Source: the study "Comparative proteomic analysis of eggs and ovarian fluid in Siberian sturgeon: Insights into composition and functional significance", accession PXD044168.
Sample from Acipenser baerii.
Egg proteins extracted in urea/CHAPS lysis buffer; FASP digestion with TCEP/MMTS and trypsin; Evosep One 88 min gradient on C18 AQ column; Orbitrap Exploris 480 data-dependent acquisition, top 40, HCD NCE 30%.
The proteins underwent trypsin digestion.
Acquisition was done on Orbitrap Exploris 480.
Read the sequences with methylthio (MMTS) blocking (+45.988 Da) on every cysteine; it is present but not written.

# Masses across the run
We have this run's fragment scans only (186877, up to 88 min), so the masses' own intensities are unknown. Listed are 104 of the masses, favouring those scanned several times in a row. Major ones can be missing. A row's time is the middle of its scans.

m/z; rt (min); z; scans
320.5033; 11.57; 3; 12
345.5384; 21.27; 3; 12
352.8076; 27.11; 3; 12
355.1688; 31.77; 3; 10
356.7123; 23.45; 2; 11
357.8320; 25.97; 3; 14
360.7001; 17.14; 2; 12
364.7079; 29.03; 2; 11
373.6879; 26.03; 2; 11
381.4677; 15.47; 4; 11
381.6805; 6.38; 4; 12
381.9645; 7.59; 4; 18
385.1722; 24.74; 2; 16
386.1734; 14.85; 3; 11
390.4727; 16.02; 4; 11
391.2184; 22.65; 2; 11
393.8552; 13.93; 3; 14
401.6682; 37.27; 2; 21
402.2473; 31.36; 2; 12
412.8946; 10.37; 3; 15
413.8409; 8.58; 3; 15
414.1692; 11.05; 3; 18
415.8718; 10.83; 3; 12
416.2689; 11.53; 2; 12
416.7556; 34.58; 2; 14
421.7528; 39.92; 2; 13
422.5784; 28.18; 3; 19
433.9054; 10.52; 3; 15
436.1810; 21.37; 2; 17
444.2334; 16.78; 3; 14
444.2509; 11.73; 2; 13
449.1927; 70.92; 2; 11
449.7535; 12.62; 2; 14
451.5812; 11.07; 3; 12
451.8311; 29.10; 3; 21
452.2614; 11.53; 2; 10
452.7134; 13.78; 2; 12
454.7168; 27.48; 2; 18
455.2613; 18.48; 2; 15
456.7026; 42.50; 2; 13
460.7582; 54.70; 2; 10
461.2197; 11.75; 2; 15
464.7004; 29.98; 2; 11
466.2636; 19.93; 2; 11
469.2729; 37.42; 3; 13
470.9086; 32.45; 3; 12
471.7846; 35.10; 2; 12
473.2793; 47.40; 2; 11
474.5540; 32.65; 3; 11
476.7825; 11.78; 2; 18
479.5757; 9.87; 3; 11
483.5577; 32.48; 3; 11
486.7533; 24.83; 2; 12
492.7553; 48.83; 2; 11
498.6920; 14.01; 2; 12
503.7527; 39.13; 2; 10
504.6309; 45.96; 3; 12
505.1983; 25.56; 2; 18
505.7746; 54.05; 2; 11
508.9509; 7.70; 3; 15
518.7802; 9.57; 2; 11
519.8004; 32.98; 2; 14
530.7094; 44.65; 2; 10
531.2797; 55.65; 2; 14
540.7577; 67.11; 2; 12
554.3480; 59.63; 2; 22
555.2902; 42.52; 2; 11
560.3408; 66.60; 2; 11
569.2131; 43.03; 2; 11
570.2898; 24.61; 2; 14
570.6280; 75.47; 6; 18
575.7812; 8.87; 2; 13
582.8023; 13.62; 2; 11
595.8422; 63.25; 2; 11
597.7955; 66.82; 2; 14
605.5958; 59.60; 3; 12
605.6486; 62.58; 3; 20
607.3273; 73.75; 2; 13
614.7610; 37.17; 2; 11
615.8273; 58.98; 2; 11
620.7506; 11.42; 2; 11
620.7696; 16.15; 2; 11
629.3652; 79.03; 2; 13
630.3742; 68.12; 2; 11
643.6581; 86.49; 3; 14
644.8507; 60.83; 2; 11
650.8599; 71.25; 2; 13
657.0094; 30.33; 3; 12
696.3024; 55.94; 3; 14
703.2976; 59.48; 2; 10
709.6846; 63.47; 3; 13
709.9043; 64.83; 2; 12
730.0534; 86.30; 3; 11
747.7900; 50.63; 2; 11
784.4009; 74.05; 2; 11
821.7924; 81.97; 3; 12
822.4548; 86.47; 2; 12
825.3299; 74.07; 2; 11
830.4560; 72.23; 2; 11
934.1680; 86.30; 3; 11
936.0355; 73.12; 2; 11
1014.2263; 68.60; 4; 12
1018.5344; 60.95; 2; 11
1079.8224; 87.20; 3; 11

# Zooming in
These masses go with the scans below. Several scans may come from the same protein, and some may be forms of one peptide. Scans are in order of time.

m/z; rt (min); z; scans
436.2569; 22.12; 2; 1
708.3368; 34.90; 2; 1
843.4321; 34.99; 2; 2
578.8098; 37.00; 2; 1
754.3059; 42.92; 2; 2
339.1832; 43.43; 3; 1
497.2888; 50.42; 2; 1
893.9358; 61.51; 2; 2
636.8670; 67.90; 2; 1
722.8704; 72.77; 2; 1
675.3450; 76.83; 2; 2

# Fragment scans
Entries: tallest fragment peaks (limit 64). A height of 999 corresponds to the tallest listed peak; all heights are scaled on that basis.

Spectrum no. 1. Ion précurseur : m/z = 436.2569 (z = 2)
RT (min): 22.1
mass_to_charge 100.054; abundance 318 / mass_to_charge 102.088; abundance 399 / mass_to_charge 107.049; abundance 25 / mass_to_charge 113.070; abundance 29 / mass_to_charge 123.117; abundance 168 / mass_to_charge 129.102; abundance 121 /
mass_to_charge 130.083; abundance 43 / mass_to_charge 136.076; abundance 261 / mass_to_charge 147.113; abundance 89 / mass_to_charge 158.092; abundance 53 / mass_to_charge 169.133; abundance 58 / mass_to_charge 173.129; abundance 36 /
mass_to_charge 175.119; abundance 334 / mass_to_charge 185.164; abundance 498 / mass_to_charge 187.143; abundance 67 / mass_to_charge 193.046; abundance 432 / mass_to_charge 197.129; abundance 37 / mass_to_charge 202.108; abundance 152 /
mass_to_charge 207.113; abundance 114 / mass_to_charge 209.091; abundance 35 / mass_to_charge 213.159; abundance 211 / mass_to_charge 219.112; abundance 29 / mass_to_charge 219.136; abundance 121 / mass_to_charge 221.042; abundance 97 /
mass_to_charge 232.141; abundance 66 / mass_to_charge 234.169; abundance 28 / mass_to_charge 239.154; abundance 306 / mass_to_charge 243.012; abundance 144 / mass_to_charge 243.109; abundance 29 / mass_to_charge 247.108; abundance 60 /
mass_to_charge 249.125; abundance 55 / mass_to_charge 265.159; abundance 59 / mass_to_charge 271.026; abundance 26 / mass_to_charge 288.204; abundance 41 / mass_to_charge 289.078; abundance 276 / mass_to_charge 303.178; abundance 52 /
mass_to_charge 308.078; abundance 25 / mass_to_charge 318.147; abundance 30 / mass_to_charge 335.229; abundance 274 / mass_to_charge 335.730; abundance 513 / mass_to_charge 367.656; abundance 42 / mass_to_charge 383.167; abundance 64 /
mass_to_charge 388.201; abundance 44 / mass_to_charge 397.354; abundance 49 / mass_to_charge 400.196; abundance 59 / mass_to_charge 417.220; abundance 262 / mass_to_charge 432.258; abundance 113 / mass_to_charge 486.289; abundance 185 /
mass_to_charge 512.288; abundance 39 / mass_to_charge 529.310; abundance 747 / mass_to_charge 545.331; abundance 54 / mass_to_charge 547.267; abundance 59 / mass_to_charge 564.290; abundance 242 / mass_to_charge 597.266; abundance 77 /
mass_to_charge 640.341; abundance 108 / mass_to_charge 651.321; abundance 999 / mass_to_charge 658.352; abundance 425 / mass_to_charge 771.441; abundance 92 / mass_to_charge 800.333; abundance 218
Peak assignments: 158.092 y1-NH3 | 175.119 y1 | 185.164 a2 | 213.159 b2 | 265.159 y5(2+) | 288.204 y2 | 432.258 y4 | 512.288 y5-NH3 | 529.310 y5 | 640.341 y6-H2O | 658.352 y6 | 771.441 y7
Peptide matches:
1) VIEPGSLR as its M+1 isotope | high, 99%

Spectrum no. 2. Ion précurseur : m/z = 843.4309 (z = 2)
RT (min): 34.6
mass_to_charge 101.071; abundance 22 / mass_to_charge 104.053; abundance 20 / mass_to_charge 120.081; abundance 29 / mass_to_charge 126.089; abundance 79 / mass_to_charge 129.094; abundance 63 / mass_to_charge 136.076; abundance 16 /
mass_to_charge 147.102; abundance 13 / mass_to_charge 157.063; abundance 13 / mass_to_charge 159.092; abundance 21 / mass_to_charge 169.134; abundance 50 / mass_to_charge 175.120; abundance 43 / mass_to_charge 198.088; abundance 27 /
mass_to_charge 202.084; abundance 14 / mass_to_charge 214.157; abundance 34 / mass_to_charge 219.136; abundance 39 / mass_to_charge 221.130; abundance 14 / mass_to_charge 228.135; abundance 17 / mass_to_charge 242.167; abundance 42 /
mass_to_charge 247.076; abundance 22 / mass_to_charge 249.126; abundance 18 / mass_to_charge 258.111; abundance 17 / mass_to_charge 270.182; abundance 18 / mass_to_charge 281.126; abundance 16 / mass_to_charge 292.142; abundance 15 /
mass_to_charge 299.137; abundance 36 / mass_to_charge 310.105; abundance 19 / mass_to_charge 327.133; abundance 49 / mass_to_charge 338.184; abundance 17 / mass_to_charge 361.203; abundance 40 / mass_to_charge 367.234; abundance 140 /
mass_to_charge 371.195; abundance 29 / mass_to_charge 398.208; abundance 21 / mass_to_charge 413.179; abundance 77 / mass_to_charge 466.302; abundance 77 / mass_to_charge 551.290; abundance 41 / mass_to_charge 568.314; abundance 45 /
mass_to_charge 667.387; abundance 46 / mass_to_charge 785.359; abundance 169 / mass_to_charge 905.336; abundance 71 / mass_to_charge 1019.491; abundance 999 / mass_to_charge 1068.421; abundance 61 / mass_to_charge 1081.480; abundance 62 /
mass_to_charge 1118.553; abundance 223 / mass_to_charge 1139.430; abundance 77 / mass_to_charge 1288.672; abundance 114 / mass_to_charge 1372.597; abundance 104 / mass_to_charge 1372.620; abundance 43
Peak assignments: none
Peptide matches: no confident match

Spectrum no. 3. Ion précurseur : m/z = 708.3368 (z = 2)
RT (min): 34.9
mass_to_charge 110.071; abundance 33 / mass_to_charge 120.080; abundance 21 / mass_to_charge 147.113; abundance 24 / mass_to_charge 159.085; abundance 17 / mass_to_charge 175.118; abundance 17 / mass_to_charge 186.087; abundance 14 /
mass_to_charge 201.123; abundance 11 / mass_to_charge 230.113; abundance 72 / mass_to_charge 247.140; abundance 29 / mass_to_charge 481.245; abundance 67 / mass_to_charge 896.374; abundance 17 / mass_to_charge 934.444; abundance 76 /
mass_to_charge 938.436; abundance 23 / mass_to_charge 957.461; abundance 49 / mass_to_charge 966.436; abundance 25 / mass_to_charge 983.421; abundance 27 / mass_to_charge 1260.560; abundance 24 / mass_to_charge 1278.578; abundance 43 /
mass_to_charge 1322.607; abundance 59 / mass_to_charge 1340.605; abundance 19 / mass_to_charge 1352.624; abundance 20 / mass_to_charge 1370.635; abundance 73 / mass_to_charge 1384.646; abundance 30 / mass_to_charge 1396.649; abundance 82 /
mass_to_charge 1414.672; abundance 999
Peak assignments: none
Peptide matches: none found

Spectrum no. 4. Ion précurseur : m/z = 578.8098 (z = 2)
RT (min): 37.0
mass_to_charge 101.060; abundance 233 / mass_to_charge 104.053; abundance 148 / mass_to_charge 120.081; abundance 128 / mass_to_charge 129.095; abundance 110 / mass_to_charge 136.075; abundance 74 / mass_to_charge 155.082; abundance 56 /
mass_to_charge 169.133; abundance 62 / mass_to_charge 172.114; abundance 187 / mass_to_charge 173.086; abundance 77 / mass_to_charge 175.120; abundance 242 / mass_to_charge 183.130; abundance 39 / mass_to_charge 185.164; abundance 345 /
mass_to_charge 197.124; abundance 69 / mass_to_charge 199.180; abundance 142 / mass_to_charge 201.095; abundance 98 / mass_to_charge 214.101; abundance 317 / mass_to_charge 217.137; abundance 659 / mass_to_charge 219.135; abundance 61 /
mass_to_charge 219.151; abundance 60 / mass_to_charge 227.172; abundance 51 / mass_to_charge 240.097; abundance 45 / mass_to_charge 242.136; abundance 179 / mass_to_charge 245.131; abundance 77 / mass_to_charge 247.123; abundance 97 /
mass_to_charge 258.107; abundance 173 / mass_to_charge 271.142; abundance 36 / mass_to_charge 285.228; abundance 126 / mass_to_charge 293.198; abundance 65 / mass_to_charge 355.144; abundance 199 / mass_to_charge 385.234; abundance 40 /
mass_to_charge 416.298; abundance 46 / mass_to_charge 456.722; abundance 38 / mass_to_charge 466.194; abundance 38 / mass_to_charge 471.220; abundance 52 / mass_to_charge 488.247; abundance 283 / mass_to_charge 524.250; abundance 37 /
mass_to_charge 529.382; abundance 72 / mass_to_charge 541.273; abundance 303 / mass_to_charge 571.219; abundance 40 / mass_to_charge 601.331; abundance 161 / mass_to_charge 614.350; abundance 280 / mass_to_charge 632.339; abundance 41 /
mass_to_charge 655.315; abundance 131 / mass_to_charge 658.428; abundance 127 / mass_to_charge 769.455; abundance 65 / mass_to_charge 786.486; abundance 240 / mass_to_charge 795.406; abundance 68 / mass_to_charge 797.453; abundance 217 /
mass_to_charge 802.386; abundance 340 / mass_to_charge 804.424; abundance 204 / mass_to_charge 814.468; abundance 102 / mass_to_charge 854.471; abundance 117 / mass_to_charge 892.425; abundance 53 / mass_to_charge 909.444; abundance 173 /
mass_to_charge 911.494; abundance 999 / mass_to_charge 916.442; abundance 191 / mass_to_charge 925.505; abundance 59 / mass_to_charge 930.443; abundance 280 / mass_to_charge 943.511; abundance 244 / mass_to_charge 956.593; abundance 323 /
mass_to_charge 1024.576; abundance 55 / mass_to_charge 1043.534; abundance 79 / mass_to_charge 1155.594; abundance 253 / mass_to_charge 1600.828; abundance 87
Peak assignments: 120.081 imm(F) | 175.120 y1 | 199.180 a2 | 227.172 b2 | 271.142 y5(2+) | 456.722 y8-H2O(2+) | 524.250 y5-NH3 | 541.273 y5 | 655.315 y6 | 802.386 y7 | 930.443 y8 | 1043.534 y9
Peptide matches:
1) ILQFNPGPDR | high, 99%

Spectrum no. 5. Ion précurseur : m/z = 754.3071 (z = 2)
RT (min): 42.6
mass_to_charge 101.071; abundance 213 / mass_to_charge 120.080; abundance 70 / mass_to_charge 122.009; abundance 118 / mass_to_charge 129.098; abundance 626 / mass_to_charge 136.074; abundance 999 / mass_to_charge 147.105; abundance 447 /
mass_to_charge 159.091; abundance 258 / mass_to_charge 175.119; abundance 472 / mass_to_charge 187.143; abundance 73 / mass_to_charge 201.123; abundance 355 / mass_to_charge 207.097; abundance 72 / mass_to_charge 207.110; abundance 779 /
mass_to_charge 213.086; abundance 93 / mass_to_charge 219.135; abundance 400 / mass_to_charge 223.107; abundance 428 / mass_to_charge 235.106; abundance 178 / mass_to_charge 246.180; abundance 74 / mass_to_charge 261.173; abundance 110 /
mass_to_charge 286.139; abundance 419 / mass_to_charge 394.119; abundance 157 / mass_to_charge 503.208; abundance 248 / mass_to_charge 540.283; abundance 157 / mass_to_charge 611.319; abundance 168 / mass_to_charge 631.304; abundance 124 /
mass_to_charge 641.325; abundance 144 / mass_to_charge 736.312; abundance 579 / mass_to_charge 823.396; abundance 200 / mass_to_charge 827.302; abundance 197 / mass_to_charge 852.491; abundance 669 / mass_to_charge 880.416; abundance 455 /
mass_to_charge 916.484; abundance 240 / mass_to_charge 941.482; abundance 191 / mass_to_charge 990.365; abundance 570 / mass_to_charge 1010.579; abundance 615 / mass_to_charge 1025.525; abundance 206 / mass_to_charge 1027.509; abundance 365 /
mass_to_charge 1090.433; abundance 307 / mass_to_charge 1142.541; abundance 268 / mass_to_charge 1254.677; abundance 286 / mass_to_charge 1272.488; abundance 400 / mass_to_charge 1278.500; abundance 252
Peak assignments: 136.074 imm(Y) | 207.110 a2 | 235.106 b2 | 246.180 y2 | 540.283 y4 | 611.319 y5 | 823.396 y7 | 880.416 y8 | 1272.488 y12
Peptide matches:
1) AYGGCEGPDAMYVK as its M+1 isotope | fairly high, 90%

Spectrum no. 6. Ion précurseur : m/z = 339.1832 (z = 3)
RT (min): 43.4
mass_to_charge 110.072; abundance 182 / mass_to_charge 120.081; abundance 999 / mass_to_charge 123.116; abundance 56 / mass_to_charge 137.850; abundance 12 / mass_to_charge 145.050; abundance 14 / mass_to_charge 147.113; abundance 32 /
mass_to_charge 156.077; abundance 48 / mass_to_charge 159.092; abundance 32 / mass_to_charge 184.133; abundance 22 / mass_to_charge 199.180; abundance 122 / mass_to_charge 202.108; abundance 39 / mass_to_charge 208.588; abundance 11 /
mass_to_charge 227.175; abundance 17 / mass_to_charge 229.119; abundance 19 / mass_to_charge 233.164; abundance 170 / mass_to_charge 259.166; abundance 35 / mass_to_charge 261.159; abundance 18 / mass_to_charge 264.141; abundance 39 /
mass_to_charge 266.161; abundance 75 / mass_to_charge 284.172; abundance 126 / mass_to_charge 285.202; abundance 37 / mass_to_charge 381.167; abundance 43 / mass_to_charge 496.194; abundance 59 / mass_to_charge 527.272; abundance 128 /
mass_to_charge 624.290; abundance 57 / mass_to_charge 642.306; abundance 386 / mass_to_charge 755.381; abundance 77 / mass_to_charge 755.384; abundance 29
Peak assignments: 110.072 imm(H) | 120.081 imm(F) | 147.113 y1 | 159.092 imm(W) | 199.180 II-CO internal | 227.175 II internal | 229.119 ID internal | 233.164 a2 | 261.159 b2 | 264.141 y4(2+) | 266.161 y2-H2O | 284.172 y2 | 381.167 GWH internal | 496.194 DGWH internal | 527.272 y4 | 624.290 y5-H2O | 642.306 y5 | 755.384 y6
Peptide matches:
1) FIIDGWHK | high, 99%

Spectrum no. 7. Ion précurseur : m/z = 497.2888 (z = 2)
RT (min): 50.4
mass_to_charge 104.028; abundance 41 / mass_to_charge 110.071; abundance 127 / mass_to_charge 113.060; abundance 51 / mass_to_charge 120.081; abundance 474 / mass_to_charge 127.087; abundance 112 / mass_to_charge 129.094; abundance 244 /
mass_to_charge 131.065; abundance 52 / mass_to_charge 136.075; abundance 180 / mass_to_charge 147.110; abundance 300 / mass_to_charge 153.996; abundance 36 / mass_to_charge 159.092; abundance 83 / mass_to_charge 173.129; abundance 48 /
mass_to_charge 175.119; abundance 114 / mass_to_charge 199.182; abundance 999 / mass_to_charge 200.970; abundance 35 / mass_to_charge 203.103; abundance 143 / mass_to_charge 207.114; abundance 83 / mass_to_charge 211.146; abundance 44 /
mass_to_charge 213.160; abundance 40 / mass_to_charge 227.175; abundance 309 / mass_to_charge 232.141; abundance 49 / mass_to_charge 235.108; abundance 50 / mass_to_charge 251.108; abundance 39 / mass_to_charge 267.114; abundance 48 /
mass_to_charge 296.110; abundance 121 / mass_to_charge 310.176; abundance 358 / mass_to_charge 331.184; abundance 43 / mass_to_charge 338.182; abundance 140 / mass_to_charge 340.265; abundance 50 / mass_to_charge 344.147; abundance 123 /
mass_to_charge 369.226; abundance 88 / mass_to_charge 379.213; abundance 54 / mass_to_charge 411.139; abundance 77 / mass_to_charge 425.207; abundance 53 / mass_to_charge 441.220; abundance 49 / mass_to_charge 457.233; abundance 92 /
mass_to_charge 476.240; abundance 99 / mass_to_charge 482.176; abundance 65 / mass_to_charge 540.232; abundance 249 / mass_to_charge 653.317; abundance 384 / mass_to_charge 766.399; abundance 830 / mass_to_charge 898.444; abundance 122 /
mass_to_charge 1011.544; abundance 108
Peak assignments: 136.075 imm(Y) | 199.182 a2 | 227.175 b2 | 310.176 y2 | 340.265 b3 | 344.147 LDD internal | 425.207 y3 | 457.233 ILDD internal | 540.232 y4 | 653.317 y5 | 766.399 y6
Peptide matches:
1) LIILDDYK as its M+1 isotope | high, 99%

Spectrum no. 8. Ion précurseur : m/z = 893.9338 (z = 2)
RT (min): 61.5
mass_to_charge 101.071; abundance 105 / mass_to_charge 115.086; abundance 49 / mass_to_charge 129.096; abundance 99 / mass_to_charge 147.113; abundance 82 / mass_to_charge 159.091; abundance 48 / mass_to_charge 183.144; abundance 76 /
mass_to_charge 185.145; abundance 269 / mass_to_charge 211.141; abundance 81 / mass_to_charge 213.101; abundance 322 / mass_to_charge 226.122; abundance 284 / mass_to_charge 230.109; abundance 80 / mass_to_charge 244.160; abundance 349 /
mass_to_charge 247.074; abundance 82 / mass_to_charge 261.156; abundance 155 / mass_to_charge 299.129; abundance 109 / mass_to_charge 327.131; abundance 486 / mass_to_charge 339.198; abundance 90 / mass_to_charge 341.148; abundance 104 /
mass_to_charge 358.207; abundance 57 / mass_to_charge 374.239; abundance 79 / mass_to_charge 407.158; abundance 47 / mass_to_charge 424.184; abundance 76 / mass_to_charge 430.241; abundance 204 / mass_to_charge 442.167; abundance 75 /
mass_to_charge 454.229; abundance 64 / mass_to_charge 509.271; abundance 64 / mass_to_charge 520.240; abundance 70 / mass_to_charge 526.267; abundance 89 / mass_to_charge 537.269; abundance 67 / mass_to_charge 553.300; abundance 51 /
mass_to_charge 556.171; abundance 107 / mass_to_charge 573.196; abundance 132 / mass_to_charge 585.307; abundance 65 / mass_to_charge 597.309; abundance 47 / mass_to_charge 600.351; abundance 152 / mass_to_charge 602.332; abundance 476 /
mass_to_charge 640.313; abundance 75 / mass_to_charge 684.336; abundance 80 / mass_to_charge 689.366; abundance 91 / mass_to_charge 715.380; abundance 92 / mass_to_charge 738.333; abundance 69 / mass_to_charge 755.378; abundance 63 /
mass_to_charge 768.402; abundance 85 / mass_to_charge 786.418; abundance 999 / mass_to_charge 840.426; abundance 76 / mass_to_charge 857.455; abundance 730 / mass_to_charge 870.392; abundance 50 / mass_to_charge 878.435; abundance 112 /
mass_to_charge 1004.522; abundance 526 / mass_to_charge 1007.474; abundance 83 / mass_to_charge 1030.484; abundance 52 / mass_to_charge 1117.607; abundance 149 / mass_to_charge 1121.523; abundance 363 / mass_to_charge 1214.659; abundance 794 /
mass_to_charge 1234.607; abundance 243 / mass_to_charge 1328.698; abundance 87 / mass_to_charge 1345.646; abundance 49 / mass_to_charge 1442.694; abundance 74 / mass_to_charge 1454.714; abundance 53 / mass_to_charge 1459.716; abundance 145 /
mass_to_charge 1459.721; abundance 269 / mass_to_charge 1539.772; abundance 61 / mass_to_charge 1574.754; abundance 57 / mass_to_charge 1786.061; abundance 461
Peak assignments: 147.113 y1 | 247.074 b2 | 261.156 y2 | 327.131 PDN internal | 374.239 y3 | 424.184 PDNP internal | 526.267 PSPML internal | 537.269 PDNPL internal | 556.171 b5-NH3 | 573.196 b5 | 585.307 y5-NH3 | 602.332 y5 | 640.313 PSPMLN internal | 684.336 PDNPLF internal | 689.366 y6 | 768.402 y7-H2O | 786.418 y7 | 840.426 y8-NH3 | 857.455 y8 | 1004.522 y9 | 1117.607 y10 | 1214.659 y11 | 1328.698 y12
Peptide matches:
1) MDPDNPLFAPSPMLNK | fairly high, 90%

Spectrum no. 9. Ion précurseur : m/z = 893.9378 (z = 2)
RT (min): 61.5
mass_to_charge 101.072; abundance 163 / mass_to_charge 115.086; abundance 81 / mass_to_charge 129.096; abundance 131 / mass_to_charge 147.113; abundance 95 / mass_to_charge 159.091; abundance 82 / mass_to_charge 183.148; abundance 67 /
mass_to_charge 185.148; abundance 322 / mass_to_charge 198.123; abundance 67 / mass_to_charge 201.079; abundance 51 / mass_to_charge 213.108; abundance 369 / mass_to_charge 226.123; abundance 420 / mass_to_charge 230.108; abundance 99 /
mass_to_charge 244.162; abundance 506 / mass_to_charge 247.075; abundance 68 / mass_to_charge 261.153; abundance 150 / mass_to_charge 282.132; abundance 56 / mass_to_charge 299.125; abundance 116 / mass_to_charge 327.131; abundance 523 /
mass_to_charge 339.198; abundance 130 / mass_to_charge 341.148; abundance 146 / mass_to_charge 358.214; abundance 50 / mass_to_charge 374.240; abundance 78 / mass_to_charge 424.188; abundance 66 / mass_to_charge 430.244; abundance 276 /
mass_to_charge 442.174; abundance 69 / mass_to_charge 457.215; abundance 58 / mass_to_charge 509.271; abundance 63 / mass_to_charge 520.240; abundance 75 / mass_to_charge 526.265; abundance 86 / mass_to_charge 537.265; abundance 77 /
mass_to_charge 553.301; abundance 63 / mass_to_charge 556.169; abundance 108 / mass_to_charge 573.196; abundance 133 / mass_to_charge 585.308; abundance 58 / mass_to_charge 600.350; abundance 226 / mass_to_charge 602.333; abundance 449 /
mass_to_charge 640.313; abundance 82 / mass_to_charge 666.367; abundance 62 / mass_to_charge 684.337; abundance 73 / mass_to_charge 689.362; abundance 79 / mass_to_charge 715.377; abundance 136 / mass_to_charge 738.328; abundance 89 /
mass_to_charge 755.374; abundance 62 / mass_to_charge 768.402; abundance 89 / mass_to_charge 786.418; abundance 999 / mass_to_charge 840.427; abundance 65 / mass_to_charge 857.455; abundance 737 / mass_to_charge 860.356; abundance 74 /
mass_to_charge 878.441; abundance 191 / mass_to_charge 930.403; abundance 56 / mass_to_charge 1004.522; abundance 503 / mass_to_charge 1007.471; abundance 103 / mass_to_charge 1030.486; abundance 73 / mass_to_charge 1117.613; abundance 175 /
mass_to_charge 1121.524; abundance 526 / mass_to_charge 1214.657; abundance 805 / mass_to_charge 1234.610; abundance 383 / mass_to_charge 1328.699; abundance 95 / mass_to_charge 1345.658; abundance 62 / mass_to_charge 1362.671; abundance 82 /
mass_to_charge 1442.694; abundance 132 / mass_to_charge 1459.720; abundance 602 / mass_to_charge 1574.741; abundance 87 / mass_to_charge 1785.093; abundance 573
The same precursor as scan 8 and at about the same time. The peaks in common include scan 8's y5, y6, y7, y8, y9, y10, y11 and y12.
Peak assignments: 147.113 y1 | 247.075 b2 | 261.153 y2 | 327.131 PDN internal | 358.214 PLF internal | 374.240 y3 | 526.265 PSPML internal | 537.265 PDNPL internal | 556.169 b5-NH3 | 573.196 b5 | 585.308 y5-NH3 | 602.333 y5 | 640.313 PSPMLN internal | 684.337 PDNPLF internal | 689.362 y6 | 768.402 y7-H2O | 786.418 y7 | 840.427 y8-NH3 | 857.455 y8 | 930.403 b8 | 1004.522 y9 | 1117.613 y10 | 1214.657 y11 | 1328.699 y12
Peptide matches:
1) MDPDNPLFAPSPMLNK | fairly high, 90%

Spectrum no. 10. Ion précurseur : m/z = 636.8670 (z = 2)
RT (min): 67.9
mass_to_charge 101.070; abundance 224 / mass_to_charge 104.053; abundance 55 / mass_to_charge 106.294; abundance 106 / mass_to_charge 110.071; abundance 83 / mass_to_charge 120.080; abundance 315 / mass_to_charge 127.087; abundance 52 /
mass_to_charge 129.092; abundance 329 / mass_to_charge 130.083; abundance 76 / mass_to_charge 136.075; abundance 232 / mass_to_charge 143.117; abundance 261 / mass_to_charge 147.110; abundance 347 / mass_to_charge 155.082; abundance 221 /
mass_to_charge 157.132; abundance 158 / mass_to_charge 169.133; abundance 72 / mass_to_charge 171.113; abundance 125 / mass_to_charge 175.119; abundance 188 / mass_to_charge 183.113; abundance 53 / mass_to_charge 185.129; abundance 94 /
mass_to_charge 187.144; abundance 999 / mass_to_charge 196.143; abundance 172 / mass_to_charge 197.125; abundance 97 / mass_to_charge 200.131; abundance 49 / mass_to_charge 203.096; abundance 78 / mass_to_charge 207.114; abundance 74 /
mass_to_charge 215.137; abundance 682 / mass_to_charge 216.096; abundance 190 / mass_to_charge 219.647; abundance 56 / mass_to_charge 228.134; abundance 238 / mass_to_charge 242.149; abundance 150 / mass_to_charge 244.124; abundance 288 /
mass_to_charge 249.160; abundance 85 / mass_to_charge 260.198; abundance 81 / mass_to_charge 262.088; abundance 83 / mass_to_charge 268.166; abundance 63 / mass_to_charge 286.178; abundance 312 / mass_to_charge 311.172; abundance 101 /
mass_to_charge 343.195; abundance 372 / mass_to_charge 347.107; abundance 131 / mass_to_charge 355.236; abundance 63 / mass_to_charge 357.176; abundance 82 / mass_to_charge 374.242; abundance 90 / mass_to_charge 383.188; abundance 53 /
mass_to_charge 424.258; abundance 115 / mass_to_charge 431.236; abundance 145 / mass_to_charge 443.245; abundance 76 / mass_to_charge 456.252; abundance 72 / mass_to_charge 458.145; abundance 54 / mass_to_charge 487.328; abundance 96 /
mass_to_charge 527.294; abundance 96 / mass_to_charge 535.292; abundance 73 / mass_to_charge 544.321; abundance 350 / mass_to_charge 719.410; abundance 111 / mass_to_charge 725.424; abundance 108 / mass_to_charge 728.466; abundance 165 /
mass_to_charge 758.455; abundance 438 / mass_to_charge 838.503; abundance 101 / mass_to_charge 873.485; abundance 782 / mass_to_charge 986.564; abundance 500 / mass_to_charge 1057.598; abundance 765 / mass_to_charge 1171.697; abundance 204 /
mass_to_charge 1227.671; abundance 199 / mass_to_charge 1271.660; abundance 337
Peak assignments: 157.132 LA-CO internal | 175.119 y1 | 185.129 LA internal | 187.144 a2 | 197.125 b2-H2O | 215.137 b2 | 268.166 b3-H2O | 286.178 b3 | 431.236 y4 | 527.294 y5-NH3 | 544.321 y5 | 758.455 y7 | 873.485 y8 | 986.564 y9 | 1057.598 y10
Peptide matches:
1) TLALDTILANAR as its M+1 isotope | fairly high, 90%

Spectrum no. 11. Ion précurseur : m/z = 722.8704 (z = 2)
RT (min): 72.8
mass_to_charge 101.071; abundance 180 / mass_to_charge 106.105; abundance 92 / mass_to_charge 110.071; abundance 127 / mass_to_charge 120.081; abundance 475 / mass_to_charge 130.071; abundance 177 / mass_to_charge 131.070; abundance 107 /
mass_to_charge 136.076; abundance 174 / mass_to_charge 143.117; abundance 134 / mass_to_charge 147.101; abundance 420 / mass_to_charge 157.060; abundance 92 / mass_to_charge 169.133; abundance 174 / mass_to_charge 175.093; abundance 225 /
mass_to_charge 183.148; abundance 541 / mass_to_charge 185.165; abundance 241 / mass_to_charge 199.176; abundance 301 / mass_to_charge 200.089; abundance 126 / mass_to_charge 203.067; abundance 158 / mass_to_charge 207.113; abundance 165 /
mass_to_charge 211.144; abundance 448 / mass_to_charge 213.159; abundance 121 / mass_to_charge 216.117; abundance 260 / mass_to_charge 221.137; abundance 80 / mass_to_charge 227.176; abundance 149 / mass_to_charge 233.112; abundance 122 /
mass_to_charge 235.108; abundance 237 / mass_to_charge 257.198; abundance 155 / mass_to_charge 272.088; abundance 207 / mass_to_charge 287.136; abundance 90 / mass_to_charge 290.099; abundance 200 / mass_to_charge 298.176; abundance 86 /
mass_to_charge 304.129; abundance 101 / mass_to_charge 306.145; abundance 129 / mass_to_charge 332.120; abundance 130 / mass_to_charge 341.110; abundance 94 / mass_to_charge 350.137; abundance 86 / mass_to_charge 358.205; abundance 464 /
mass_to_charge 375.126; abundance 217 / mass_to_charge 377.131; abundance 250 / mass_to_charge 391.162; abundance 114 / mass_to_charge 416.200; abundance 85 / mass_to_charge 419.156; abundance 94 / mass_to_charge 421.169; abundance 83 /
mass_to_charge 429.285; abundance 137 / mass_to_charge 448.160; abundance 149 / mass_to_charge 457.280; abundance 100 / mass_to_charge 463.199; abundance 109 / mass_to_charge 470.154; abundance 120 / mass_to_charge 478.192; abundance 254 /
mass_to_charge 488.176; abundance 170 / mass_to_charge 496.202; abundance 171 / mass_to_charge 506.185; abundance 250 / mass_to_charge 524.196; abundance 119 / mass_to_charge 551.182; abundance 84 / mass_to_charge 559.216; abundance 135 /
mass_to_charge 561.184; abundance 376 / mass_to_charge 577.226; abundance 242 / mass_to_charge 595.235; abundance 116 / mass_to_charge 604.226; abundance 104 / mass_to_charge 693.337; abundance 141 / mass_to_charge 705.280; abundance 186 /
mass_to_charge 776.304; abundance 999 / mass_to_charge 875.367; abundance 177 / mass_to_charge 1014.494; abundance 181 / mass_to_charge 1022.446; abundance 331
Peak assignments: none
Peptide matches: unassigned

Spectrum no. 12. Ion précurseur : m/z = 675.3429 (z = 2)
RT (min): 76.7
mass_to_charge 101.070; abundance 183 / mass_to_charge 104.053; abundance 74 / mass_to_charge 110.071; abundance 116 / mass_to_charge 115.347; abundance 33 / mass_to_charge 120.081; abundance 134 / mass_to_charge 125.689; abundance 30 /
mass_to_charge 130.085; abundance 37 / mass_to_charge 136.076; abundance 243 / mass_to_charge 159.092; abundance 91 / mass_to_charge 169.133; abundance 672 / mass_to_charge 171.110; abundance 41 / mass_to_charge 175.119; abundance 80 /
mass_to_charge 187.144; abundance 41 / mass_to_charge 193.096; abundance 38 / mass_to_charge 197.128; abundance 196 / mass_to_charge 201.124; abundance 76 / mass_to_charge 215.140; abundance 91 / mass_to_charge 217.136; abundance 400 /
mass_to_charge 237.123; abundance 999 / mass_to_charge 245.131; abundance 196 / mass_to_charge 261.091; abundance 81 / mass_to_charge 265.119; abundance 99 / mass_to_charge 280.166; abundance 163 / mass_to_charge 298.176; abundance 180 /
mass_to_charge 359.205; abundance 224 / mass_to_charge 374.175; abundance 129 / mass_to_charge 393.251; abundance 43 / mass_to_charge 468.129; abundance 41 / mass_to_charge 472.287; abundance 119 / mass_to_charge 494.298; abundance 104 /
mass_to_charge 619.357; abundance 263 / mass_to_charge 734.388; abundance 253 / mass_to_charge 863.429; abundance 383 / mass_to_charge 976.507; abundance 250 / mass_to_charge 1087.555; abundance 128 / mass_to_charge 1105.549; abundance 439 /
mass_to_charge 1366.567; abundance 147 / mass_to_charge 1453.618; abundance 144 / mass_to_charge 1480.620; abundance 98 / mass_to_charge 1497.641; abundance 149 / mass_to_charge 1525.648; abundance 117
Peak assignments: 104.053 imm(M) | 120.081 imm(F) | 175.119 y1 | 217.136 a2 | 245.131 b2 | 261.091 ME internal | 280.166 LPS-H2O internal | 298.176 LPS internal | 359.205 y3 | 374.175 b3 | 472.287 y4 | 619.357 y5 | 734.388 y6 | 863.429 y7 | 976.507 y8 | 1087.555 y9-H2O | 1105.549 y9
Peptide matches:
1) LMELEDFLPSR | high, 99%

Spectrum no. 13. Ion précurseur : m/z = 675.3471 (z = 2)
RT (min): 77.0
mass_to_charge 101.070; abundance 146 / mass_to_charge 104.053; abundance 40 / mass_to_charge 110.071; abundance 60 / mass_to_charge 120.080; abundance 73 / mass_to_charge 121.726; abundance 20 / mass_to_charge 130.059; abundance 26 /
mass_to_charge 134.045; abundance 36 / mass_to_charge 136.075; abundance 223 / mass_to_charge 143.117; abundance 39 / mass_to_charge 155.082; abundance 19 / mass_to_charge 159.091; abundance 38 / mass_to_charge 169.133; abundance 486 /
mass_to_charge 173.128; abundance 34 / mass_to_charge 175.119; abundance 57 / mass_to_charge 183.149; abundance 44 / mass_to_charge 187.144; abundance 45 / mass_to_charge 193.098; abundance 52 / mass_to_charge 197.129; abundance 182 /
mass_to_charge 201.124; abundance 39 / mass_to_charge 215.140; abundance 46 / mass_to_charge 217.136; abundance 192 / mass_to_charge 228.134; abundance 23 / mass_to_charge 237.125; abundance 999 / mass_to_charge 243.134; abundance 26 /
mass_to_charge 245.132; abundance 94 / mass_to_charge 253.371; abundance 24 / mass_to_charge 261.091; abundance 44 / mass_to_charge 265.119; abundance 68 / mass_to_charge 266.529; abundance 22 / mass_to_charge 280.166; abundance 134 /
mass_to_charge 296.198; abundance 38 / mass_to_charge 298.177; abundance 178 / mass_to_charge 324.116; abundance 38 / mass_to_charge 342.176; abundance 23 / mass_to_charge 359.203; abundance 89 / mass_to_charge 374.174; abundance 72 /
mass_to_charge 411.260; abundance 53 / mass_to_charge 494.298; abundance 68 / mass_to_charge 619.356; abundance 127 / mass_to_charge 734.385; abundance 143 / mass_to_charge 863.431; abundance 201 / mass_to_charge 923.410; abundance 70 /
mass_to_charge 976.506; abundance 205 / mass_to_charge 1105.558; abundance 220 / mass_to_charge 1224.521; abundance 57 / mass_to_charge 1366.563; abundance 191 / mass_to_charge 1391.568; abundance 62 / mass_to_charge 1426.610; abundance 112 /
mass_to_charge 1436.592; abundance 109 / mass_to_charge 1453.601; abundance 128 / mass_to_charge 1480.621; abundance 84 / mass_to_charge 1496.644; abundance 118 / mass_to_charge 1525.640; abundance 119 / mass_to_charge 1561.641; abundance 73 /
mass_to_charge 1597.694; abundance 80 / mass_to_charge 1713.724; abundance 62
Same precursor as scan 12 and at about the same time. The peaks in common include scan 12's b3, y1, y3, y5, y6, y7, y8 and y9.
Peak assignments: 104.053 imm(M) | 120.080 imm(F) | 175.119 y1 | 217.136 a2 | 245.132 b2 | 280.166 LPS-H2O internal | 298.177 LPS internal | 342.176 y3-NH3 | 359.203 y3 | 374.174 b3 | 619.356 y5 | 734.385 y6 | 863.431 y7 | 976.506 y8 | 1105.558 y9
Peptide matches:
1) LMELEDFLPSR | fairly high, 90%

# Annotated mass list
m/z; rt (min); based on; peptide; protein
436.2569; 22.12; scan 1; VIEPGSLR as its M+1 isotope; dnaja2
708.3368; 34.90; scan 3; not assigned; -
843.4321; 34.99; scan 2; not assigned; -
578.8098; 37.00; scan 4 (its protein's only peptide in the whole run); ILQFNPGPDR; GNPDA1 (rests on one peptide)
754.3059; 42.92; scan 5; AYGGCEGPDAMYVK as its M+1 isotope; Junctophilin (A0A662Z0T8)
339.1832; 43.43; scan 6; FIIDGWHK; HADH
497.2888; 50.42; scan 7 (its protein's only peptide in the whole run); LIILDDYK as its M+1 isotope; GNPDA1 (rests on one peptide)
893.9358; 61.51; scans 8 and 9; MDPDNPLFAPSPMLNK; HADH
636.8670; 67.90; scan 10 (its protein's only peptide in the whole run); TLALDTILANAR as its M+1 isotope; GNPDA1 (rests on one peptide)
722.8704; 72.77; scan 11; not assigned; -
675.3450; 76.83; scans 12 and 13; LMELEDFLPSR; dnaja2

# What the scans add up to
- Scans 1, 12 and 13: 2 peptides of DnaJ homolog subfamily A member 2 (dnaja2, A0A3G2LMU8, Acipenser oxyrinchus). These scans cover residues 303-310 and 348-358 of its 411 residues.
- Scans 4, 7 and 10: 3 peptides of Glucosamine-6-phosphate isomerase (GNPDA1, A0AAD8D2D2, Acipenser oxyrinchus). These scans cover residues 3-10, 24-33 and 161-172 of its 289 residues.
- Scans 6, 8 and 9: 2 peptides of Hydroxyacyl-coenzyme A dehydrogenase, mitochondrial (HADH, A0AAD8LTK5, Acipenser oxyrinchus). These scans cover residues 267-290 of its 309 residues.